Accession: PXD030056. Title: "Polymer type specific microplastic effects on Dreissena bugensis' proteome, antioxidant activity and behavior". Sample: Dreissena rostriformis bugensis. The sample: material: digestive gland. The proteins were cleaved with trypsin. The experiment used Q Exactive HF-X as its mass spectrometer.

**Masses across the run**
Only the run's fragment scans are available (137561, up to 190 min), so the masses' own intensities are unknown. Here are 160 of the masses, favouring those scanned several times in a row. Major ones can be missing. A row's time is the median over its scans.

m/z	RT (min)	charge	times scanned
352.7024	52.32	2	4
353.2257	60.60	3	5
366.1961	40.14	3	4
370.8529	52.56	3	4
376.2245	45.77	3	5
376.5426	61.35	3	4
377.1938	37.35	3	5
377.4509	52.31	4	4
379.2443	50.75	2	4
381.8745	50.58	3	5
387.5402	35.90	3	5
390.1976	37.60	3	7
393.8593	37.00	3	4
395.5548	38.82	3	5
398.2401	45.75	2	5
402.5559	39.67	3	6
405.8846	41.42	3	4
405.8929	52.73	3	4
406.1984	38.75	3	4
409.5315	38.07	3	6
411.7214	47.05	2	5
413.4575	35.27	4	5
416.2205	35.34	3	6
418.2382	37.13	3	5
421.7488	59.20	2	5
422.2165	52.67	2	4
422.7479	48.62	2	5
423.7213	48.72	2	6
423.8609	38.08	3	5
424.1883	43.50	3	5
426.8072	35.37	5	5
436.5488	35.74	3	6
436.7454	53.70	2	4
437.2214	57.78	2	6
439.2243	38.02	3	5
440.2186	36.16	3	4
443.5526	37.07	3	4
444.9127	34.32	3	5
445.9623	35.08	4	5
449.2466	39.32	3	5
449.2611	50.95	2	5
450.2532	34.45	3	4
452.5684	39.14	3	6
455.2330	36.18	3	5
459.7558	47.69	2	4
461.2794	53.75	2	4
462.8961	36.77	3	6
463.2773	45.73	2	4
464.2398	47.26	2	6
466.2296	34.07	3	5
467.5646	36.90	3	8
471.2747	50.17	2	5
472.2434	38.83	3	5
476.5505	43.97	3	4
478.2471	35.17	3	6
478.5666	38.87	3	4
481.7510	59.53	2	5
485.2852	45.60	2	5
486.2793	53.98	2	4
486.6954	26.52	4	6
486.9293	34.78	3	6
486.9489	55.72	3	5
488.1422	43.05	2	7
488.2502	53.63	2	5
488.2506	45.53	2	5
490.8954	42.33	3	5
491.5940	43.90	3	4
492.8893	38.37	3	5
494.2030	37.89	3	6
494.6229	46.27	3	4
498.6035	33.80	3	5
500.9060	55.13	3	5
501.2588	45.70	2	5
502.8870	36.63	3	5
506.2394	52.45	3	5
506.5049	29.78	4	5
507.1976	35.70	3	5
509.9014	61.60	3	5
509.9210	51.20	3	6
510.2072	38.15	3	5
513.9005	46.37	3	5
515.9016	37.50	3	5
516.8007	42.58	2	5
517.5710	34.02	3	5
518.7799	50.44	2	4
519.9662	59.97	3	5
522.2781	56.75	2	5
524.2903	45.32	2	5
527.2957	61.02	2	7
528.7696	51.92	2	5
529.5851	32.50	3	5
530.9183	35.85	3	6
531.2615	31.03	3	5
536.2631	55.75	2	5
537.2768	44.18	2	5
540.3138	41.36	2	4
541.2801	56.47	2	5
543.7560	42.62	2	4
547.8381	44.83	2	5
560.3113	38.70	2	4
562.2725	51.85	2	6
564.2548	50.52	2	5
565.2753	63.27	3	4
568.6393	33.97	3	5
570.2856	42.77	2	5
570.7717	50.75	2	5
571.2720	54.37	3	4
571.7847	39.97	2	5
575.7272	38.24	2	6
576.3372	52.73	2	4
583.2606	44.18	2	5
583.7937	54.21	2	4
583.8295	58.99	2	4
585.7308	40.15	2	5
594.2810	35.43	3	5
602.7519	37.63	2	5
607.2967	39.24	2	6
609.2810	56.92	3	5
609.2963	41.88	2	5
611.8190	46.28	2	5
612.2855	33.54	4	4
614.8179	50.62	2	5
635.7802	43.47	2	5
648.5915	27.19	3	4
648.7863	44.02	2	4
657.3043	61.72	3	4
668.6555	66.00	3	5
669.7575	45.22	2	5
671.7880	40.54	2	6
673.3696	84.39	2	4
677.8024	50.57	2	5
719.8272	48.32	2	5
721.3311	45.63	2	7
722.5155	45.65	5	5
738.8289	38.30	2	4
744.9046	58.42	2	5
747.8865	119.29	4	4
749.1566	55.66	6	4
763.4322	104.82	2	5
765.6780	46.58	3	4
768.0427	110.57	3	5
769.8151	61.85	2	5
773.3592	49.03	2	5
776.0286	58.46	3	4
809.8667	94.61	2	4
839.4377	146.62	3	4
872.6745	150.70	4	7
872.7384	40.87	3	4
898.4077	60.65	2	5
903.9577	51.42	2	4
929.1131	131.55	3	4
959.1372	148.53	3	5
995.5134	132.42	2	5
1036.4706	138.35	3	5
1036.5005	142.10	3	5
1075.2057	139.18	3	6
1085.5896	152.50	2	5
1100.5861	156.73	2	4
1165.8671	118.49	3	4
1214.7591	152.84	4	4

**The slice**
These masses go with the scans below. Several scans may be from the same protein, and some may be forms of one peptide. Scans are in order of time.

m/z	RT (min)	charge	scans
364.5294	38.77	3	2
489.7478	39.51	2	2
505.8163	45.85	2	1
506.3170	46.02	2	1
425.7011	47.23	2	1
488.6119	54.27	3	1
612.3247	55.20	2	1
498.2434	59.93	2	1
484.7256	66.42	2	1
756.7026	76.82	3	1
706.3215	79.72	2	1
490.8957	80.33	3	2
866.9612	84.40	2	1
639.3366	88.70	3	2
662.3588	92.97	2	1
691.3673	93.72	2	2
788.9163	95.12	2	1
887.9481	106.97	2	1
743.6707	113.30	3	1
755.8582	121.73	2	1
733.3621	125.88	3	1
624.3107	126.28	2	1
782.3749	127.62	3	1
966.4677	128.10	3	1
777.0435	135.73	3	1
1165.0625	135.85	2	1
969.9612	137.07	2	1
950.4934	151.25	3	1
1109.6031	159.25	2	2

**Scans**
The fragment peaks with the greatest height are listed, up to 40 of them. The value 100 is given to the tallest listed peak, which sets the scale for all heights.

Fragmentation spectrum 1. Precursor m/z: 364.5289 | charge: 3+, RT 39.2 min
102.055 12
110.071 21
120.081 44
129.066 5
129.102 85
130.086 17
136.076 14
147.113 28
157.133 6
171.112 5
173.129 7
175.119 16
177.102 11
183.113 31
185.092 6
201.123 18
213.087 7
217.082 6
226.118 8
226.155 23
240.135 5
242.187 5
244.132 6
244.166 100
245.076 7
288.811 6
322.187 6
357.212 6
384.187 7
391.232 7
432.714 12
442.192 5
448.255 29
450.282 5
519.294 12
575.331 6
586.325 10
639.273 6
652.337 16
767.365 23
First choice: LKDESAGFPK
Conf.: secure, 99%
Fragment annotation: E immonium 102.055; F immonium 120.081; y1-H2O 129.102; y1-NH3 130.086; y1 147.113; y2-H2O 226.155; b2 242.187; y2 244.166; b3 357.212; y3 391.232; y4 448.255; y5 519.294

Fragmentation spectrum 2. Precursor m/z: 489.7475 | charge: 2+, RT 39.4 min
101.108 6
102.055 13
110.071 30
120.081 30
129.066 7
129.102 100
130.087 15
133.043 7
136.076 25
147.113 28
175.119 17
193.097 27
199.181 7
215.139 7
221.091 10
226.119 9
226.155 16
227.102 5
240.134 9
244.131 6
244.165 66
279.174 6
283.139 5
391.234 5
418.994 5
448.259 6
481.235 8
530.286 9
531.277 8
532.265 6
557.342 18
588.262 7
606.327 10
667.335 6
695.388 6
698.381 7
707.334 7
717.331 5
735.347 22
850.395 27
Relative to scan 1, the neutral mass is about 113.08 Da lighter. Shared peaks include that scan's y1, y2, y3 and y4. Shifted by that mass: that scan's b3 to 244.131 (b2 here).
First choice: KDESAGFPK
Conf.: secure, 99%
Fragment annotation: a1 101.108; E immonium 102.055; F immonium 120.081; y1-H2O 129.102; y1-NH3 130.087; y1 147.113; b2-H2O 226.119; y2-H2O 226.155; b2-NH3 227.102; b2 244.131; y2 244.165; y3 391.234; y4 448.259; p-NH3^2+ 481.235; b6 588.262; y6 606.327; y8 850.395

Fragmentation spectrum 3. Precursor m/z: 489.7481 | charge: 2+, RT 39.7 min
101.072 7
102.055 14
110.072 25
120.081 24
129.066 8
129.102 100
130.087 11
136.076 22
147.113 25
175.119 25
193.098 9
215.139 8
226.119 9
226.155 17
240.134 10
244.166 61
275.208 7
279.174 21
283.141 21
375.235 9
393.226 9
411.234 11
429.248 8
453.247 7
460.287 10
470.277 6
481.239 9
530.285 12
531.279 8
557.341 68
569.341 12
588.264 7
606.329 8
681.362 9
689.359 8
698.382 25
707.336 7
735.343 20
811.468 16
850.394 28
Same precursor as scan 2 and at about the same time. Recurring here: that scan's b6, y1, y2, y6 and y8.
First choice: KDESAGFPK
Conf.: secure, 99%
Fragment annotation: E immonium 102.055; F immonium 120.081; y1-H2O 129.102; y1-NH3 130.087; y1 147.113; b2-H2O 226.119; y2-H2O 226.155; y2 244.166; p-NH3^2+ 481.239; b6 588.264; y6 606.329; y8 850.394

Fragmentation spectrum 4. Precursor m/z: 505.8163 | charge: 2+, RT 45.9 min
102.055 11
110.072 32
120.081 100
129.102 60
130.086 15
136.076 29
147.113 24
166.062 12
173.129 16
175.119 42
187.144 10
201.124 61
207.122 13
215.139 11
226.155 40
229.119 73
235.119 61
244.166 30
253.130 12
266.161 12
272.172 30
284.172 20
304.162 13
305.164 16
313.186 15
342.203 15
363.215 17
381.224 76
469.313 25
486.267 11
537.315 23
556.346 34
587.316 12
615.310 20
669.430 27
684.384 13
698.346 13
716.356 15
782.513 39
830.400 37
First choice: VELLSPKPK
Conf.: secure, 99%
Fragment annotation: E immonium 102.055; y1-H2O 129.102; y1-NH3 130.086; y1 147.113; a2 201.124; y2-H2O 226.155; b2 229.119; y2 244.166; int. SPK 313.186; b3 342.203; y4 469.313; y5 556.346; y6 669.430; y7 782.513
Another precursor seems to contribute: LTRDETNFGVPHK (3+), giving b2 215.139; y2 284.172; y3 381.224; b4 486.267; y5 537.315; b5 615.310; y6 684.384; b6 716.356; b7 830.400

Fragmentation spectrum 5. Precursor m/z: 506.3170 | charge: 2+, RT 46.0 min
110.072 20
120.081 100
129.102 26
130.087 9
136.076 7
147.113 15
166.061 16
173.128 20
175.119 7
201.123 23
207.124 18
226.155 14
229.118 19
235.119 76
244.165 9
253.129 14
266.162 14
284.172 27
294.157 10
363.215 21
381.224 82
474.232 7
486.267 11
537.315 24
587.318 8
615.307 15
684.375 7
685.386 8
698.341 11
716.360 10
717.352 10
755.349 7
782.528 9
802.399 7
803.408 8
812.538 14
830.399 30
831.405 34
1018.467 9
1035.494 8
First choice: VELLSPKPK isolated at M+1
Conf.: uncertain, 50%
Fragment annotation: y1-H2O 129.102; y1-NH3 130.087; y1 147.113; a2 201.123; y2-H2O 226.155; b2 229.118; y2 244.165; y7 782.528

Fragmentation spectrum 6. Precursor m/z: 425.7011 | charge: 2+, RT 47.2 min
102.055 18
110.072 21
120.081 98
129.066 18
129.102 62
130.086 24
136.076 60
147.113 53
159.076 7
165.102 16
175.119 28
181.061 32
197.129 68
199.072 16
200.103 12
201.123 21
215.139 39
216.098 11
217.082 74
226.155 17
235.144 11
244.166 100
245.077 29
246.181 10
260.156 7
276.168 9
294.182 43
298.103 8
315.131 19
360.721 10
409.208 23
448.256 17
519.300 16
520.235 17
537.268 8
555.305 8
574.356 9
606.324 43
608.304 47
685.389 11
Compared with scan 2, the neutral mass is about 128.09 Da lighter. Shared peaks include that scan's y1, y2, y4 and y6.
First choice: DESAGFPK
Conf.: secure, 99%
Fragment annotation: E immonium 102.055; F immonium 120.081; y1-H2O 129.102; y1-NH3 130.086; y1 147.113; int. SAG 216.098; a2 217.082; y2-H2O 226.155; y2 244.166; b2 245.077; y4 448.256; y6 606.324

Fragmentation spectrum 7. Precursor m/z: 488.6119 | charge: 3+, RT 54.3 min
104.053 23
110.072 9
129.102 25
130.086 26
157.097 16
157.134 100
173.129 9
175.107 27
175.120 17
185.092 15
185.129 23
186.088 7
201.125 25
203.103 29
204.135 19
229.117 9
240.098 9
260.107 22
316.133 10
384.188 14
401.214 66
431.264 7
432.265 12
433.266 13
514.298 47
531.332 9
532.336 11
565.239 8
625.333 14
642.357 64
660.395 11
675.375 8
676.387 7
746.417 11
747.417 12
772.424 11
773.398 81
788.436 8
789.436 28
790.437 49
First choice: LKANPDEVLLHSK
Conf.: uncertain, 55%
Next best: IIREEYASGLKGK - outside chance, 15%
Fragment annotation for the first candidate: H immonium 110.072; y1-H2O 129.102; y1-NH3 130.086

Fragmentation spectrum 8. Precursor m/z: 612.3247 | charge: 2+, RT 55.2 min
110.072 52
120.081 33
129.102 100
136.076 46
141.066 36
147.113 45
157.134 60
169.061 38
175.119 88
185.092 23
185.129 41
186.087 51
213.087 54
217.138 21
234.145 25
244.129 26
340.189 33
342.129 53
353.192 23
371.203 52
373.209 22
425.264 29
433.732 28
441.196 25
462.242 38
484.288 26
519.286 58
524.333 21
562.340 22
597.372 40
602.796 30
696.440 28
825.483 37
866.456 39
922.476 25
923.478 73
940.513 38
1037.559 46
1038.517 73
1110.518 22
First choice: ANPDEVLLHSK isolated at M+1
Conf.: secure, 99%
Fragment annotation: H immonium 110.072; y1-H2O 129.102; y1 147.113; b2-NH3 169.061; int. PD-CO 185.092; b2 186.087; int. PD 213.087; y2 234.145; int. PDE 342.129; y3-H2O 353.192; y3 371.203; int. PDEV 441.196; y8-NH3^2+ 462.242; y4 484.288; y9^2+ 519.286; y5 597.372; y6 696.440; y7 825.483; y8-NH3 923.478; y8 940.513; y9 1037.559

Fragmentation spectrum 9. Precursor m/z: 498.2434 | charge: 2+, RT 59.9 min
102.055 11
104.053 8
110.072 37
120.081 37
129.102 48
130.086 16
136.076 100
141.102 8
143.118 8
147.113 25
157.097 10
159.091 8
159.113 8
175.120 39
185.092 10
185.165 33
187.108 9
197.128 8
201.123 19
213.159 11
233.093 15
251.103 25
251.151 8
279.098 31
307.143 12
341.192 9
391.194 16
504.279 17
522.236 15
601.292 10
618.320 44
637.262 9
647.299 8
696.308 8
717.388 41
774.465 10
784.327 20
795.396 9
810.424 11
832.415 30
First choice: YDVNLSER
Conf.: secure, 99%
Fragment annotation: E immonium 102.055; Y immonium 136.076; y1 175.120; int. LS 201.123; a2 251.103; b2 279.098; y3 391.194; y4 504.279; y5-NH3 601.292; y5 618.320; y6 717.388; y7 832.415

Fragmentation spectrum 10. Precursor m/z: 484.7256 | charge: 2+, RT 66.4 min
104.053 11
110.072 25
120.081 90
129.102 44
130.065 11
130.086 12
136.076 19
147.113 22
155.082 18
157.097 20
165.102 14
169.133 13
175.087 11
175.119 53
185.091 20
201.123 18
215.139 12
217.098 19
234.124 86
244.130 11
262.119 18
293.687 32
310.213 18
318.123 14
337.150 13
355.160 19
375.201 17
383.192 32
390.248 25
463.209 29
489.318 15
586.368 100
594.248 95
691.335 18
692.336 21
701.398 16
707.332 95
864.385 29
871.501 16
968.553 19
First choice: NFLMQC[+57.0215]R
Conf.: probable, 95%
Fragment annotation: M immonium 104.053; F immonium 120.081; y1 175.119; a2 234.124; b2 262.119; y2-NH3 318.123; b3 375.201; y3 463.209; y4 594.248; y5 707.332

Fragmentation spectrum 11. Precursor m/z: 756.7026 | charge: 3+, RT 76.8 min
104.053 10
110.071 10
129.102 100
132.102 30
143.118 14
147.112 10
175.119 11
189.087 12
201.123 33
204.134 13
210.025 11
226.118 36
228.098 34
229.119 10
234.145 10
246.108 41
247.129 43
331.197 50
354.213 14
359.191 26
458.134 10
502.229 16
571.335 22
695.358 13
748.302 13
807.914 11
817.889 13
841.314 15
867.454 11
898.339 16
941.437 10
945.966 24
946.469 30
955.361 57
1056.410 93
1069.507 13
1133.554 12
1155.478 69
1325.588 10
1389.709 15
First choice: GAKPQKVEGAE[+14.0157]E[+14.0157]HPQFEMDI
Conf.: outside chance, 10%
Next best: GAKPQKVE[+14.0157]GAE[+14.0157]EHPQFEMDI - outside chance, 10%; GAKPQKVE[+14.0157]GAEE[+14.0157]HPQFEMDI - outside chance, 10%
Fragment annotation for the first candidate: M immonium 104.053; H immonium 110.071; y1 132.102; y2-H2O 229.119; y2 247.129; b4 354.213; b13^2+ 695.358; b15^2+ 807.914; b17^2+ 945.966; b17^2+ isotope 946.469; b13 1389.709

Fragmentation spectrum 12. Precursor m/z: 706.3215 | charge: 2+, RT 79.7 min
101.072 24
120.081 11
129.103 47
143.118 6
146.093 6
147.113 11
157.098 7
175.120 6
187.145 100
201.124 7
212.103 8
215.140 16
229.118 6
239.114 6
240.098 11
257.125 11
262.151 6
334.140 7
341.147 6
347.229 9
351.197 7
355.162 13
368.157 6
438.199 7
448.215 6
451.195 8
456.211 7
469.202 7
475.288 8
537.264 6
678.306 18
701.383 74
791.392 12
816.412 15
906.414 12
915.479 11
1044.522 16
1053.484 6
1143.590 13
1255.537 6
First choice: GVSDFDITEGESR
Conf.: secure, 99%
Fragment annotation: F immonium 120.081; a2 129.103; b2 157.098; y1 175.120; y2 262.151; b4-H2O 341.147; y4 448.215; y6 678.306; y7 791.392; y8 906.414; y9 1053.484; y11 1255.537

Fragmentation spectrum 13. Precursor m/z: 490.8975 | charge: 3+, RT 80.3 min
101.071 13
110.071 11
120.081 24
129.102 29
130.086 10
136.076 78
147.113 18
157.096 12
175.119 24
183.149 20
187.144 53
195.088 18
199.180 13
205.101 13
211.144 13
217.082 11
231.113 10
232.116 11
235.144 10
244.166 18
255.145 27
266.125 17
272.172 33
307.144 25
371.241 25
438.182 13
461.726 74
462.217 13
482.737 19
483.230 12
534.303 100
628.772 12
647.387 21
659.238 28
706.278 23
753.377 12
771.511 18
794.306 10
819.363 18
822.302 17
First choice: TLGRDDFDIMC[+57.0215]K
Conf.: probable, 90%
Fragment annotation: F immonium 120.081; y1-H2O 129.102; y1-NH3 130.086; y1 147.113; a2 187.144; a3 244.166; y2 307.144; y3 438.182; y10^2+ 628.772

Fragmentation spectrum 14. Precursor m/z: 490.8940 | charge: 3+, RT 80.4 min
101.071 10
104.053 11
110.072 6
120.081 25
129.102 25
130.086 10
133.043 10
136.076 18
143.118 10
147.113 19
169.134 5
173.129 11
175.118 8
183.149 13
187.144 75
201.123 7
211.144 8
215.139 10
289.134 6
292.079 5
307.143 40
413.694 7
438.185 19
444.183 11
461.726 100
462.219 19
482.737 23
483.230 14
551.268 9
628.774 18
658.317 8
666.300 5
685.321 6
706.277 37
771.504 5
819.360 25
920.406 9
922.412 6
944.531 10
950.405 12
Same precursor as scan 13 and at about the same time. The peaks in common include scan 13's y1, y2, y3 and y10^2+.
First choice: TLGRDDFDIMC[+57.0215]K
Conf.: secure, 99%
Fragment annotation: M immonium 104.053; F immonium 120.081; y1-H2O 129.102; y1-NH3 130.086; C(cam) immonium 133.043; y1 147.113; a2 187.144; b2 215.139; y2-H2O 289.134; y2 307.143; y3 438.185; int. GRDD 444.183; y4 551.268; y10^2+ 628.774; b6 658.317; y5 666.300; y11^2+ 685.321; b8 920.406

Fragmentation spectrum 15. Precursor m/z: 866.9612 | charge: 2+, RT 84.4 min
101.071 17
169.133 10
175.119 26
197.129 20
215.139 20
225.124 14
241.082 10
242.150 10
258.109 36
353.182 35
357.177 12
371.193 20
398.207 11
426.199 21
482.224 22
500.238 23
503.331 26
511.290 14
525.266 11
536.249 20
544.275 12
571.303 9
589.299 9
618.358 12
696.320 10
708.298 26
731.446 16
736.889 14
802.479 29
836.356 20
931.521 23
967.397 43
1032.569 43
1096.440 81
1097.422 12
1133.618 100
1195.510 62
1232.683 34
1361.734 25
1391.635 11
First choice: ELQEVTTEALDTVKR isolated at M+1
Conf.: secure, 99%
Fragment annotation: Q immonium 101.071; y1 175.119; a2 215.139; b2-H2O 225.124; int. LQ 242.150; int. QE 258.109; b3-H2O 353.182; int. QEV 357.177; b3 371.193; b4-H2O 482.224; b4 500.238; y4 503.331; y5 618.358; y6 731.446; y13-NH3^2+ 736.889; y7 802.479; y8 931.521; y9 1032.569; y10 1133.618; y11 1232.683; y12 1361.734

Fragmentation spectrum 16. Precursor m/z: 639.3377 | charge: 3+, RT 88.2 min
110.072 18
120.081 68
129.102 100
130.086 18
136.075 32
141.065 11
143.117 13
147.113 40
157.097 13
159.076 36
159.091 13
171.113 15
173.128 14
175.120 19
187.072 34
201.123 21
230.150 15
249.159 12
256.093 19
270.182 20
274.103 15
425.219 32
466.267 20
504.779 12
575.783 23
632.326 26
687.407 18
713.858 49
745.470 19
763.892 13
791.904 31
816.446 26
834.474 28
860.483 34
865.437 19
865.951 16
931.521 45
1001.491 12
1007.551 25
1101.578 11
First choice: TKPTWEQNPPSFVLSGK
Conf.: probable, 90%
Fragment annotation: F immonium 120.081; y1-H2O 129.102; y1-NH3 130.086; y1 147.113; W immonium 159.091; b2 230.150; y9^2+ 466.267; y8 834.474; y9 931.521

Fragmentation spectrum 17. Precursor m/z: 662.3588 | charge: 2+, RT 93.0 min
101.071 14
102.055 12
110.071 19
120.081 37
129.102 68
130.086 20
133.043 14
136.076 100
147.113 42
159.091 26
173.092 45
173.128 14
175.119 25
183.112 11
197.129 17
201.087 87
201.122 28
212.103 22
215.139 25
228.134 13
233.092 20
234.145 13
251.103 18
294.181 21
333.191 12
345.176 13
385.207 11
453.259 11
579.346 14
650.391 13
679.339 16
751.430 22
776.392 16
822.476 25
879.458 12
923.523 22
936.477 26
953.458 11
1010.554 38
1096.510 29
First choice: AEISTATATAIFK
Conf.: secure, 99%
Fragment annotation: E immonium 102.055; F immonium 120.081; y1-H2O 129.102; y1-NH3 130.086; y1 147.113; a2 173.092; b2 201.087; y2 294.181; int. TATA 345.176; y9-H2O^2+ 453.259; y5 579.346; y6 650.391; y7 751.430; y8 822.476; y9 923.523; y10 1010.554

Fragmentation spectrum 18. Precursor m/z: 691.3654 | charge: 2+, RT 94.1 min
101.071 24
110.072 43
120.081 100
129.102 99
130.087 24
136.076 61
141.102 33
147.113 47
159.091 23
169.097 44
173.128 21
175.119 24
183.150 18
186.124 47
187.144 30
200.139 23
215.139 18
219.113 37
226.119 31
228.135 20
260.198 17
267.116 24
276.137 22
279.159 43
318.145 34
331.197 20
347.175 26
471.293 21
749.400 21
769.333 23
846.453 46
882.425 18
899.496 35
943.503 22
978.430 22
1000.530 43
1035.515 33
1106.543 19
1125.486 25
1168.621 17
First choice: NVPAGPPPMAGFVK
Conf.: probable, 90%
Fragment annotation: F immonium 120.081; y1-H2O 129.102; y1-NH3 130.087; y1 147.113; a2 186.124; int. PAG 226.119; y7 749.400; y8 846.453; y9 943.503; y10 1000.530; y12 1168.621

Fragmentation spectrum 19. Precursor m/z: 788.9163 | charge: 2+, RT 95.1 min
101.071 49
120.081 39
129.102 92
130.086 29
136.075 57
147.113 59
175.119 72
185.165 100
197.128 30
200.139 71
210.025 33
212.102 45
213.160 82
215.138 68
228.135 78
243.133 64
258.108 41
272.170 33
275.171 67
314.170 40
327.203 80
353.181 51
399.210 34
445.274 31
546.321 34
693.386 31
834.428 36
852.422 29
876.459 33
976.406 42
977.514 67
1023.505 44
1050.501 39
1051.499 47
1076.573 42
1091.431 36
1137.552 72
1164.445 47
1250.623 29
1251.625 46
First choice: ELQEVTTEALDTVK isolated at M+1
Conf.: probable, 85%
Fragment annotation: Q immonium 101.071; y1-H2O 129.102; y1-NH3 130.086; y1 147.113; a2 215.138; b2 243.133; int. EAL 314.170; b3-H2O 353.181; y8 876.459; y9 977.514; y10 1076.573

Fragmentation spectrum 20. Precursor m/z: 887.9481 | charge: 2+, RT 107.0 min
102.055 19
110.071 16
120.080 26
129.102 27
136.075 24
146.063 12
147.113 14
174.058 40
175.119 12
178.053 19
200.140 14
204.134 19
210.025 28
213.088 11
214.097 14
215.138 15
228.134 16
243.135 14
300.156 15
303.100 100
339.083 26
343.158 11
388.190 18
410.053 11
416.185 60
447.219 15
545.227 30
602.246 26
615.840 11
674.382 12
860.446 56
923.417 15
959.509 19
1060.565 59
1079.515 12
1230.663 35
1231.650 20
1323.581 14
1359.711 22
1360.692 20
First choice: [+42.0106]-MEIEGITVGEKVNEGK
Conf.: secure, 99%
Fragment annotation: E immonium 102.055; y1-H2O 129.102; a1 146.063; y1 147.113; b1 174.058; y2 204.134; int. IT 215.138; int. EI 243.135; int. IEG 300.156; b2 303.100; int. VNE 343.158; a3 388.190; b3 416.185; y4 447.219; b4 545.227; b5 602.246; y12^2+ 615.840; y6 674.382; y8 860.446; y9 959.509; y10 1060.565; y12 1230.663; y13 1359.711

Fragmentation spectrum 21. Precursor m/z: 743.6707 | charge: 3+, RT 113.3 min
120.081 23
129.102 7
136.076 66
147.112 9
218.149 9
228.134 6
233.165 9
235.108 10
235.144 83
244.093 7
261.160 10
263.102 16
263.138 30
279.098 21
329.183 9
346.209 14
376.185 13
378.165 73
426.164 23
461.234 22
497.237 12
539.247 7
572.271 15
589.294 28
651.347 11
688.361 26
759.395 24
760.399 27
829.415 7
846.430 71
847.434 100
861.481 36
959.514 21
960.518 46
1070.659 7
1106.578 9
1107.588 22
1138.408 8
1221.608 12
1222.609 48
First choice: TGMVC[+57.0215]HYC[+57.0215]EMVPIEFVTR
Conf.: uncertain, 60%
Fragment annotation: F immonium 120.081; Y immonium 136.076; y5 651.347; y7 861.481; b9 1138.408
Another precursor seems to contribute: VYDFLSAVQDQAK (2+), giving y1 147.112; y2 218.149; b2 263.138; y3 346.209; b3 378.165; y4 461.234; y5 589.294; y6 688.361; y7 759.395; y8 846.430; y9 959.514; y10 1106.578; y11 1221.608

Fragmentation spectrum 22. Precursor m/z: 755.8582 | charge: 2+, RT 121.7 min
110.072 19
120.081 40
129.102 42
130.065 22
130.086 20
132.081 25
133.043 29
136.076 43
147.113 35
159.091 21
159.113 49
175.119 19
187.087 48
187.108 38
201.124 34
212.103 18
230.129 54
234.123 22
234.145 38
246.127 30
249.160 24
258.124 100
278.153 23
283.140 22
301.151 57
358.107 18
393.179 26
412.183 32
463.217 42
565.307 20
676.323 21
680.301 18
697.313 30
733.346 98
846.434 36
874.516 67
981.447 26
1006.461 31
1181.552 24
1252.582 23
First choice: AWASLDC[+57.0215]SLIDMK isolated at M+1
Conf.: secure, 99%
Fragment annotation: y1-H2O 129.102; y1-NH3 130.086; C(cam) immonium 133.043; y1 147.113; W immonium 159.091; a2 230.129; b2 258.124; y2 278.153; y3 393.179; y8 981.447; y10 1181.552; y11 1252.582

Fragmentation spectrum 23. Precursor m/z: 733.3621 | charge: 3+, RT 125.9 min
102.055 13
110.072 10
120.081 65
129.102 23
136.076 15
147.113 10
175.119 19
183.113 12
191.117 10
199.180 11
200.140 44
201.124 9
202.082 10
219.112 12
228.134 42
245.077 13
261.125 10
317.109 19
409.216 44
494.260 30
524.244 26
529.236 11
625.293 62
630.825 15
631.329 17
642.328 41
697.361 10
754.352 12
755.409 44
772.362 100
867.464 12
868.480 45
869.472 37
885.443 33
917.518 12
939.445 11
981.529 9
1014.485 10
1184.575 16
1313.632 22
First choice: IIYHDIISNDELFTDSFR
Conf.: secure, 99%
Fragment annotation: E immonium 102.055; H immonium 110.072; F immonium 120.081; Y immonium 136.076; y1 175.119; int. IS-H2O 183.113; a2 199.180; int. IS 201.124; int. SN 202.082; int. DE 245.077; int. SND 317.109; y3 409.216; y4 524.244; int. IYHD 529.236; y5 625.293; b5 642.328; y6-H2O 754.352; b6 755.409; y6 772.362; b7 868.480; y7 885.443; y8 1014.485; b10 1184.575; b11 1313.632

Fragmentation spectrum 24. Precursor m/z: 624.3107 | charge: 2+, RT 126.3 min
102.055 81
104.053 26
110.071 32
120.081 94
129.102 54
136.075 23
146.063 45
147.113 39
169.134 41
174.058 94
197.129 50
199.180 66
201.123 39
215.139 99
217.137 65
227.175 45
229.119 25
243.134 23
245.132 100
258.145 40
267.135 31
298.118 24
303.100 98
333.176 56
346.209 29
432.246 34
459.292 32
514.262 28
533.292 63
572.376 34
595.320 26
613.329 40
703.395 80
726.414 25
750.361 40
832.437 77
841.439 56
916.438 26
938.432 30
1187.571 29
Compared with scan 20, the neutral mass is about 527.27 Da lighter. Shared peaks include scan 20's b1, b2 and y1. Shifted by that mass: scan 20's y8 to 333.176 (y3 here), y10 to 533.292 (y5 here), y12 to 703.395 (y7 here), y13 to 832.437 (y8 here).
First choice: [+42.0106]-MEIEGITVGEK
Conf.: secure, 99%
Fragment annotation: E immonium 102.055; M immonium 104.053; y1-H2O 129.102; a1 146.063; y1 147.113; b1 174.058; y2-H2O 258.145; b2 303.100; y3 333.176; y4 432.246; y5 533.292; y7 703.395; y8 832.437
Another precursor seems to contribute: EIRDVIDETDLLLAQK (3+), giving b2 243.134; y3 346.209; y4 459.292; b4 514.262; y5 572.376; b5 613.329; b6 726.414; b7 841.439

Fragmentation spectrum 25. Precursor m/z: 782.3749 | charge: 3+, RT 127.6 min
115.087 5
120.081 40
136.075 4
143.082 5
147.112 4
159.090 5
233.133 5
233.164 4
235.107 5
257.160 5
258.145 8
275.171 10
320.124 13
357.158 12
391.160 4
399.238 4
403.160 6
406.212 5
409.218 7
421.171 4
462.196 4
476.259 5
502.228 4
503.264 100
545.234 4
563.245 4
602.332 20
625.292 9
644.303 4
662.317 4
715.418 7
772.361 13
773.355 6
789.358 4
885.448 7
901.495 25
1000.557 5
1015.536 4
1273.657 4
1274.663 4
Relative to scan 23, the neutral mass is about 147.04 Da heavier. Shared peaks include that scan's y3, y5, y6 and y7. Moved by the same mass: scan 23's b5 to 789.358 (b6 here).
First choice: M[+15.9949]IIYHDIISNDELFTDSFR
Conf.: probable, 90%
Fragment annotation: F immonium 120.081; Y immonium 136.075; a2 233.133; y3 409.218; y5 625.292; y6 772.361; b6 789.358; y7 885.448

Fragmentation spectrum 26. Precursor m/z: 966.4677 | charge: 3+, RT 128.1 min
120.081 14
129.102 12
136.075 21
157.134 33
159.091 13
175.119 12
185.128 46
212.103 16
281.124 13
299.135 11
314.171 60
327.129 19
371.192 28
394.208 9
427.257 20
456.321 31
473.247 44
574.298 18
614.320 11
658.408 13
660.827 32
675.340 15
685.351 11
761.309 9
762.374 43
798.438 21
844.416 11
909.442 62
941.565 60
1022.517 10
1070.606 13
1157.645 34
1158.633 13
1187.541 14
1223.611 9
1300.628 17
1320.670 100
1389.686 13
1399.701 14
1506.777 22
First choice: AIADISNLPNDYSTTPGGSIFSTTPGGSR isolated at M+1
Conf.: favoured, 70%
Next best: AIADISNLPN[+0.9840]DYSTTPGGSIFSTTPGGSR - outside chance, 20%
Fragment annotation for the first candidate: F immonium 120.081; Y immonium 136.075; a2 157.134; y1 175.119; b2 185.128; int. PN 212.103; int. PGGS 299.135; int. PND 327.129; b4 371.192; y5 473.247; y6 574.298; y14^2+ 660.827; y7 675.340; b7 685.351; y8 762.374; b8 798.438; y9 909.442; y10 1022.517; y13 1223.611; y14 1320.670

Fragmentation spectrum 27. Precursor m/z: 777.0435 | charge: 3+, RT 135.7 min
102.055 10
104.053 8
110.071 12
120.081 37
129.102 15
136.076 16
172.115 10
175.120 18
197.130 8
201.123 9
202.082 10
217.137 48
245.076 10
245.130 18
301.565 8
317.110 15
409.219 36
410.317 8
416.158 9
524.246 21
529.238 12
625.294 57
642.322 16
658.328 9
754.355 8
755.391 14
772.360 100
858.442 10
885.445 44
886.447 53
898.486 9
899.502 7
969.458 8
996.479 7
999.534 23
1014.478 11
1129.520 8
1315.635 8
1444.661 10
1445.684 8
Compared with scan 25, the neutral mass is about 15.99 Da lighter. Shared peaks include that scan's y3, y5, y6 and y7.
First choice: MIIYHDIISNDELFTDSFR
Conf.: secure, 99%
Fragment annotation: E immonium 102.055; M immonium 104.053; H immonium 110.071; F immonium 120.081; Y immonium 136.076; y1 175.120; int. IS 201.123; int. SN 202.082; a2 217.137; int. DE 245.076; b2 245.130; int. SND 317.110; y3 409.219; int. YHD 416.158; y4 524.246; int. IYHD 529.238; y5 625.294; b5 658.328; y6-H2O 754.355; y6 772.360; y7 885.445; b7 886.447; y8-H2O 996.479; b8 999.534; y8 1014.478; y9 1129.520; b11 1315.635; b12 1444.661

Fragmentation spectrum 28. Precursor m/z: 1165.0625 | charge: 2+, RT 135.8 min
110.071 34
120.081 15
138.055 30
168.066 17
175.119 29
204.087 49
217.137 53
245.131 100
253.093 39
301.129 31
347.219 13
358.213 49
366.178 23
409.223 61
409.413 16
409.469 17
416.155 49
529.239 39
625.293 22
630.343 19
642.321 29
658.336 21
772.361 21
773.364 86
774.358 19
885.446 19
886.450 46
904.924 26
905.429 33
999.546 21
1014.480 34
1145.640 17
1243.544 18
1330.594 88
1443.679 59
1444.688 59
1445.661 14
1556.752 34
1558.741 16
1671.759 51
Same neutral mass as scan 27, in a different charge state and at about the same time. The peaks in common include that scan's b8, b12, y1, y3, y5, y6, y7 and y8.
First choice: MIIYHDIISNDELFTDSFR
Conf.: secure, 99%
Fragment annotation: H immonium 110.071; F immonium 120.081; y1 175.119; a2 217.137; b2 245.131; int. HD 253.093; int. YH 301.129; b3 358.213; int. HDI 366.178; y3 409.223; int. YHD 416.155; int. IYHD 529.239; y5 625.293; a5 630.343; b5 658.336; y6 772.361; b6 773.364; y7 885.446; b7 886.450; y15^2+ 904.924; y15^2+ isotope 905.429; b8 999.546; y8 1014.480; y10 1243.544; y11 1330.594; y12 1443.679; b12 1444.688; y13 1556.752; y14 1671.759

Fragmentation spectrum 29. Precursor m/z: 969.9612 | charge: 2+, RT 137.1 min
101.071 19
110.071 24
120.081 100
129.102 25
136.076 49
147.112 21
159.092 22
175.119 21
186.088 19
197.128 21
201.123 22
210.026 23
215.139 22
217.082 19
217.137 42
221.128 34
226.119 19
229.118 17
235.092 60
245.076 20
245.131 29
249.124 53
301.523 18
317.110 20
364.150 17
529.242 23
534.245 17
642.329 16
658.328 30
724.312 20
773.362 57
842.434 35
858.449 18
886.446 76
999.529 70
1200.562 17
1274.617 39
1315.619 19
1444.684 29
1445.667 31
Against scan 27, this peptide measures about 390.20 Da lighter. Shared peaks include that scan's b2, b5, b7, b8, b11 and b12. Moved by the same mass: that scan's y5 to 235.092 (y2 here).
First choice: MIIYHDIISNDELFTD
Conf.: secure, 99%
Fragment annotation: H immonium 110.071; F immonium 120.081; Y immonium 136.076; int. IS 201.123; y2-H2O 217.082; a2 217.137; int. FT-CO 221.128; int. DI 229.118; y2 235.092; int. DE 245.076; b2 245.131; int. FT 249.124; int. SND 317.110; y3-H2O 364.150; int. IYHD 529.242; b5 658.328; b6 773.362; a7 858.449; b7 886.446; b8 999.529; b11 1315.619; b12 1444.684

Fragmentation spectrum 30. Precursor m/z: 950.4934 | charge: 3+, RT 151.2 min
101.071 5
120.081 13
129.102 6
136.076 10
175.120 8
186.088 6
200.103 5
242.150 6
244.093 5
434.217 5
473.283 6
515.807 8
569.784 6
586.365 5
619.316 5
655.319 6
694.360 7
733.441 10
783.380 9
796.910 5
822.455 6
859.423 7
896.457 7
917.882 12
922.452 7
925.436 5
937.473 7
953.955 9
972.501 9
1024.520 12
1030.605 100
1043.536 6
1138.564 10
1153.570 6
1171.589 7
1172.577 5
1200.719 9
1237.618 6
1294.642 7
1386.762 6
First choice: GTDETKNILAQYEGEGIPTVFIAVAGR
Conf.: probable, 90%
Fragment annotation: Q immonium 101.071; F immonium 120.081; Y immonium 136.076; y1 175.120; int. AQ 200.103; int. AVA 242.150; int. GEG 244.093; y5 473.283; y10^2+ 515.807; y6 586.365; y7 733.441; b8 859.423; b9 972.501; y10 1030.605; b10 1043.536; b11-H2O 1153.570; b11 1171.589; y12 1200.719; y14 1386.762

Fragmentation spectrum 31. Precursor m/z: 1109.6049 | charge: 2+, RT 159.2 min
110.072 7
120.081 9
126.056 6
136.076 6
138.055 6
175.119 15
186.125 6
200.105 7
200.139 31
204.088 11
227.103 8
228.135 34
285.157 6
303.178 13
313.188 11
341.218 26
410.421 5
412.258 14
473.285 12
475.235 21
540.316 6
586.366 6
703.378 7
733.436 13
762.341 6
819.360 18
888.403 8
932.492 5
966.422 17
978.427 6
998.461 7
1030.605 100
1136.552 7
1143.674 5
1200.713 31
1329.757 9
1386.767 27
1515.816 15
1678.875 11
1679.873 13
Compared with scan 30, this peptide measures about 631.26 Da lighter. Recurring here: that scan's y1, y5, y6, y7, y10, y12 and y14. Shifted by that mass: scan 30's b11 to 540.316 (b5 here).
First choice: NILAQYEGEGIPTVFIAVAGR
Conf.: probable, 90%
Fragment annotation: F immonium 120.081; Y immonium 136.076; y1 175.119; int. AQ 200.105; a2 200.139; b2 228.135; y3 303.178; int. LAQ 313.188; b3 341.218; b4 412.258; y5 473.285; b5 540.316; y6 586.366; b6 703.378; y7 733.436; y10 1030.605; y11 1143.674; y12 1200.713; y13 1329.757; y14 1386.767; y15 1515.816; y16 1678.875; y16 isotope 1679.873

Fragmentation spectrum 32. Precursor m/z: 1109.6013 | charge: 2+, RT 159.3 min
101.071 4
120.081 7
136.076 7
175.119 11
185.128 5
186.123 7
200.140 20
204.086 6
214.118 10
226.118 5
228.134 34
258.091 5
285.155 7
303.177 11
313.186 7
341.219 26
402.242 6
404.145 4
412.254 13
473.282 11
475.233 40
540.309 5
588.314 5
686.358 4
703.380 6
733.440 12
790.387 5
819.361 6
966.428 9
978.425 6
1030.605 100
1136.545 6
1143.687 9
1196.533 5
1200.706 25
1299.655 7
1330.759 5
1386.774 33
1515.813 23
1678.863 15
The same precursor as scan 31 and at about the same time. The peaks in common include scan 31's y5, y7, y10, y11, y12, y14, y15 and y16.
First choice: NILAQYEGEGIPTVFIAVAGR
Conf.: secure, 99%
Fragment annotation: Q immonium 101.071; F immonium 120.081; Y immonium 136.076; y1 175.119; int. LA 185.128; a2 200.140; b2 228.134; y3 303.177; int. LAQ 313.186; b3 341.219; y4 402.242; b4 412.254; y5 473.282; b5 540.309; b6-NH3 686.358; b6 703.380; y7 733.440; y10 1030.605; y11 1143.687; y12 1200.706; y14 1386.774; y15 1515.813; y16 1678.863

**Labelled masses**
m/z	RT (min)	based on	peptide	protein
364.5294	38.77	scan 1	LKDESAGFPK	TCTP domain-containing protein (A0A9D4G983)
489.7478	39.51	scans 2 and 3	KDESAGFPK	TCTP domain-containing protein (A0A9D4G983)
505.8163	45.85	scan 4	VELLSPKPK	PurE domain-containing protein (A0A9D4QK77)
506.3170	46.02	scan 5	VELLSPKPK isolated at M+1 (only a guess)	PurE domain-containing protein (A0A9D4QK77), if the peptide is right
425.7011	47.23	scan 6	DESAGFPK	TCTP domain-containing protein (A0A9D4G983)
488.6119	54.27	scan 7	LKANPDEVLLHSK (uncertain)	PurE domain-containing protein (A0A9D4QK77), if the peptide is right
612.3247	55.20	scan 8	ANPDEVLLHSK isolated at M+1	PurE domain-containing protein (A0A9D4QK77)
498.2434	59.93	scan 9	YDVNLSER	DDHD domain-containing protein (A0A9D4M858)
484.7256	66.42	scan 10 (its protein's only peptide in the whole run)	NFLMQC[+57.0215]R	Eukaryotic translation initiation factor 4E-binding protein 1 (A0A9D4LQK9) (rests on one peptide)
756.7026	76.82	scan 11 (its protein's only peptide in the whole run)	GAKPQKVEGAE[+14.0157]E[+14.0157]HPQFEMDI (only a guess)	Eukaryotic translation initiation factor 4E-binding protein 1 (A0A9D4LQK9), if the peptide is right (rests on one peptide)
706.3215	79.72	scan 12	GVSDFDITEGESR	DDHD domain-containing protein (A0A9D4M858)
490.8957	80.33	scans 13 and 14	TLGRDDFDIMC[+57.0215]K	PurE domain-containing protein (A0A9D4QK77)
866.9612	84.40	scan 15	ELQEVTTEALDTVKR isolated at M+1	PurE domain-containing protein (A0A9D4QK77)
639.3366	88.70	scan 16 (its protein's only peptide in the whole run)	TKPTWEQNPPSFVLSGK	Uncharacterized protein (A0A9D4DJK7) (rests on one peptide)
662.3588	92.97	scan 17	AEISTATATAIFK	PurE domain-containing protein (A0A9D4QK77)
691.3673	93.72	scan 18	NVPAGPPPMAGFVK	DDHD domain-containing protein (A0A9D4M858)
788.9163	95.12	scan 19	ELQEVTTEALDTVK isolated at M+1	PurE domain-containing protein (A0A9D4QK77)
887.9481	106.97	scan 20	[+42.0106]-MEIEGITVGEKVNEGK	PurE domain-containing protein (A0A9D4QK77)
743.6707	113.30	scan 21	TGMVC[+57.0215]HYC[+57.0215]EMVPIEFVTR (uncertain)	PurE domain-containing protein (A0A9D4QK77), if the peptide is right
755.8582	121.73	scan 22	AWASLDC[+57.0215]SLIDMK isolated at M+1	PurE domain-containing protein (A0A9D4QK77)
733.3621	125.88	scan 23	IIYHDIISNDELFTDSFR	TCTP domain-containing protein (A0A9D4G983)
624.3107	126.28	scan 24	[+42.0106]-MEIEGITVGEK	PurE domain-containing protein (A0A9D4QK77)
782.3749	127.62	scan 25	M[+15.9949]IIYHDIISNDELFTDSFR	TCTP domain-containing protein (A0A9D4G983)
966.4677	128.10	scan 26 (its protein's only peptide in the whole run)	AIADISNLPNDYSTTPGGSIFSTTPGGSR isolated at M+1 (uncertain)	Eukaryotic translation initiation factor 4E-binding protein 1 (A0A9D4LQK9) (rests on one peptide)
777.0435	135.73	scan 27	MIIYHDIISNDELFTDSFR	TCTP domain-containing protein (A0A9D4G983)
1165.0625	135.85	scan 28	MIIYHDIISNDELFTDSFR	TCTP domain-containing protein (A0A9D4G983)
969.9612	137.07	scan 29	MIIYHDIISNDELFTD	TCTP domain-containing protein (A0A9D4G983)
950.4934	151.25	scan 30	GTDETKNILAQYEGEGIPTVFIAVAGR	PurE domain-containing protein (A0A9D4QK77)
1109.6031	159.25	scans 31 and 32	NILAQYEGEGIPTVFIAVAGR	PurE domain-containing protein (A0A9D4QK77)

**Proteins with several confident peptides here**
- Scans 1, 2, 3, 6, 23, 25, 27, 28 and 29: 6 peptides of TCTP domain-containing protein (DPMN_139283, A0A9D4G983, Dreissena polymorpha). These scans cover residues 1-19 and 78-87 of its 181 residues.
- Scans 4, 8, 13, 14, 15, 17, 19, 20, 22, 24, 30, 31 and 32: 11 peptides of PurE domain-containing protein (DPMN_107714, A0A9D4QK77, Dreissena polymorpha). These scans cover residues 1-16, 25-35, 53-65, 155-166, 178-190, 232-246, 255-263 and 303-329 of its 429 residues. Scans 5, 7 and 21 may belong here too.
- Scans 9, 12 and 18: 3 peptides of DDHD domain-containing protein (DPMN_034193, A0A9D4M858, Dreissena polymorpha). These scans cover residues 306-313, 422-434 and 1088-1101 of its 1103 residues.
- Scans 10 and 26: 2 peptides of Eukaryotic translation initiation factor 4E-binding protein 1 (DPMN_025157, A0A9D4LQK9, Dreissena polymorpha). These scans cover residues 20-48 and 54-60 of its 116 residues. Scan 11 may belong here too.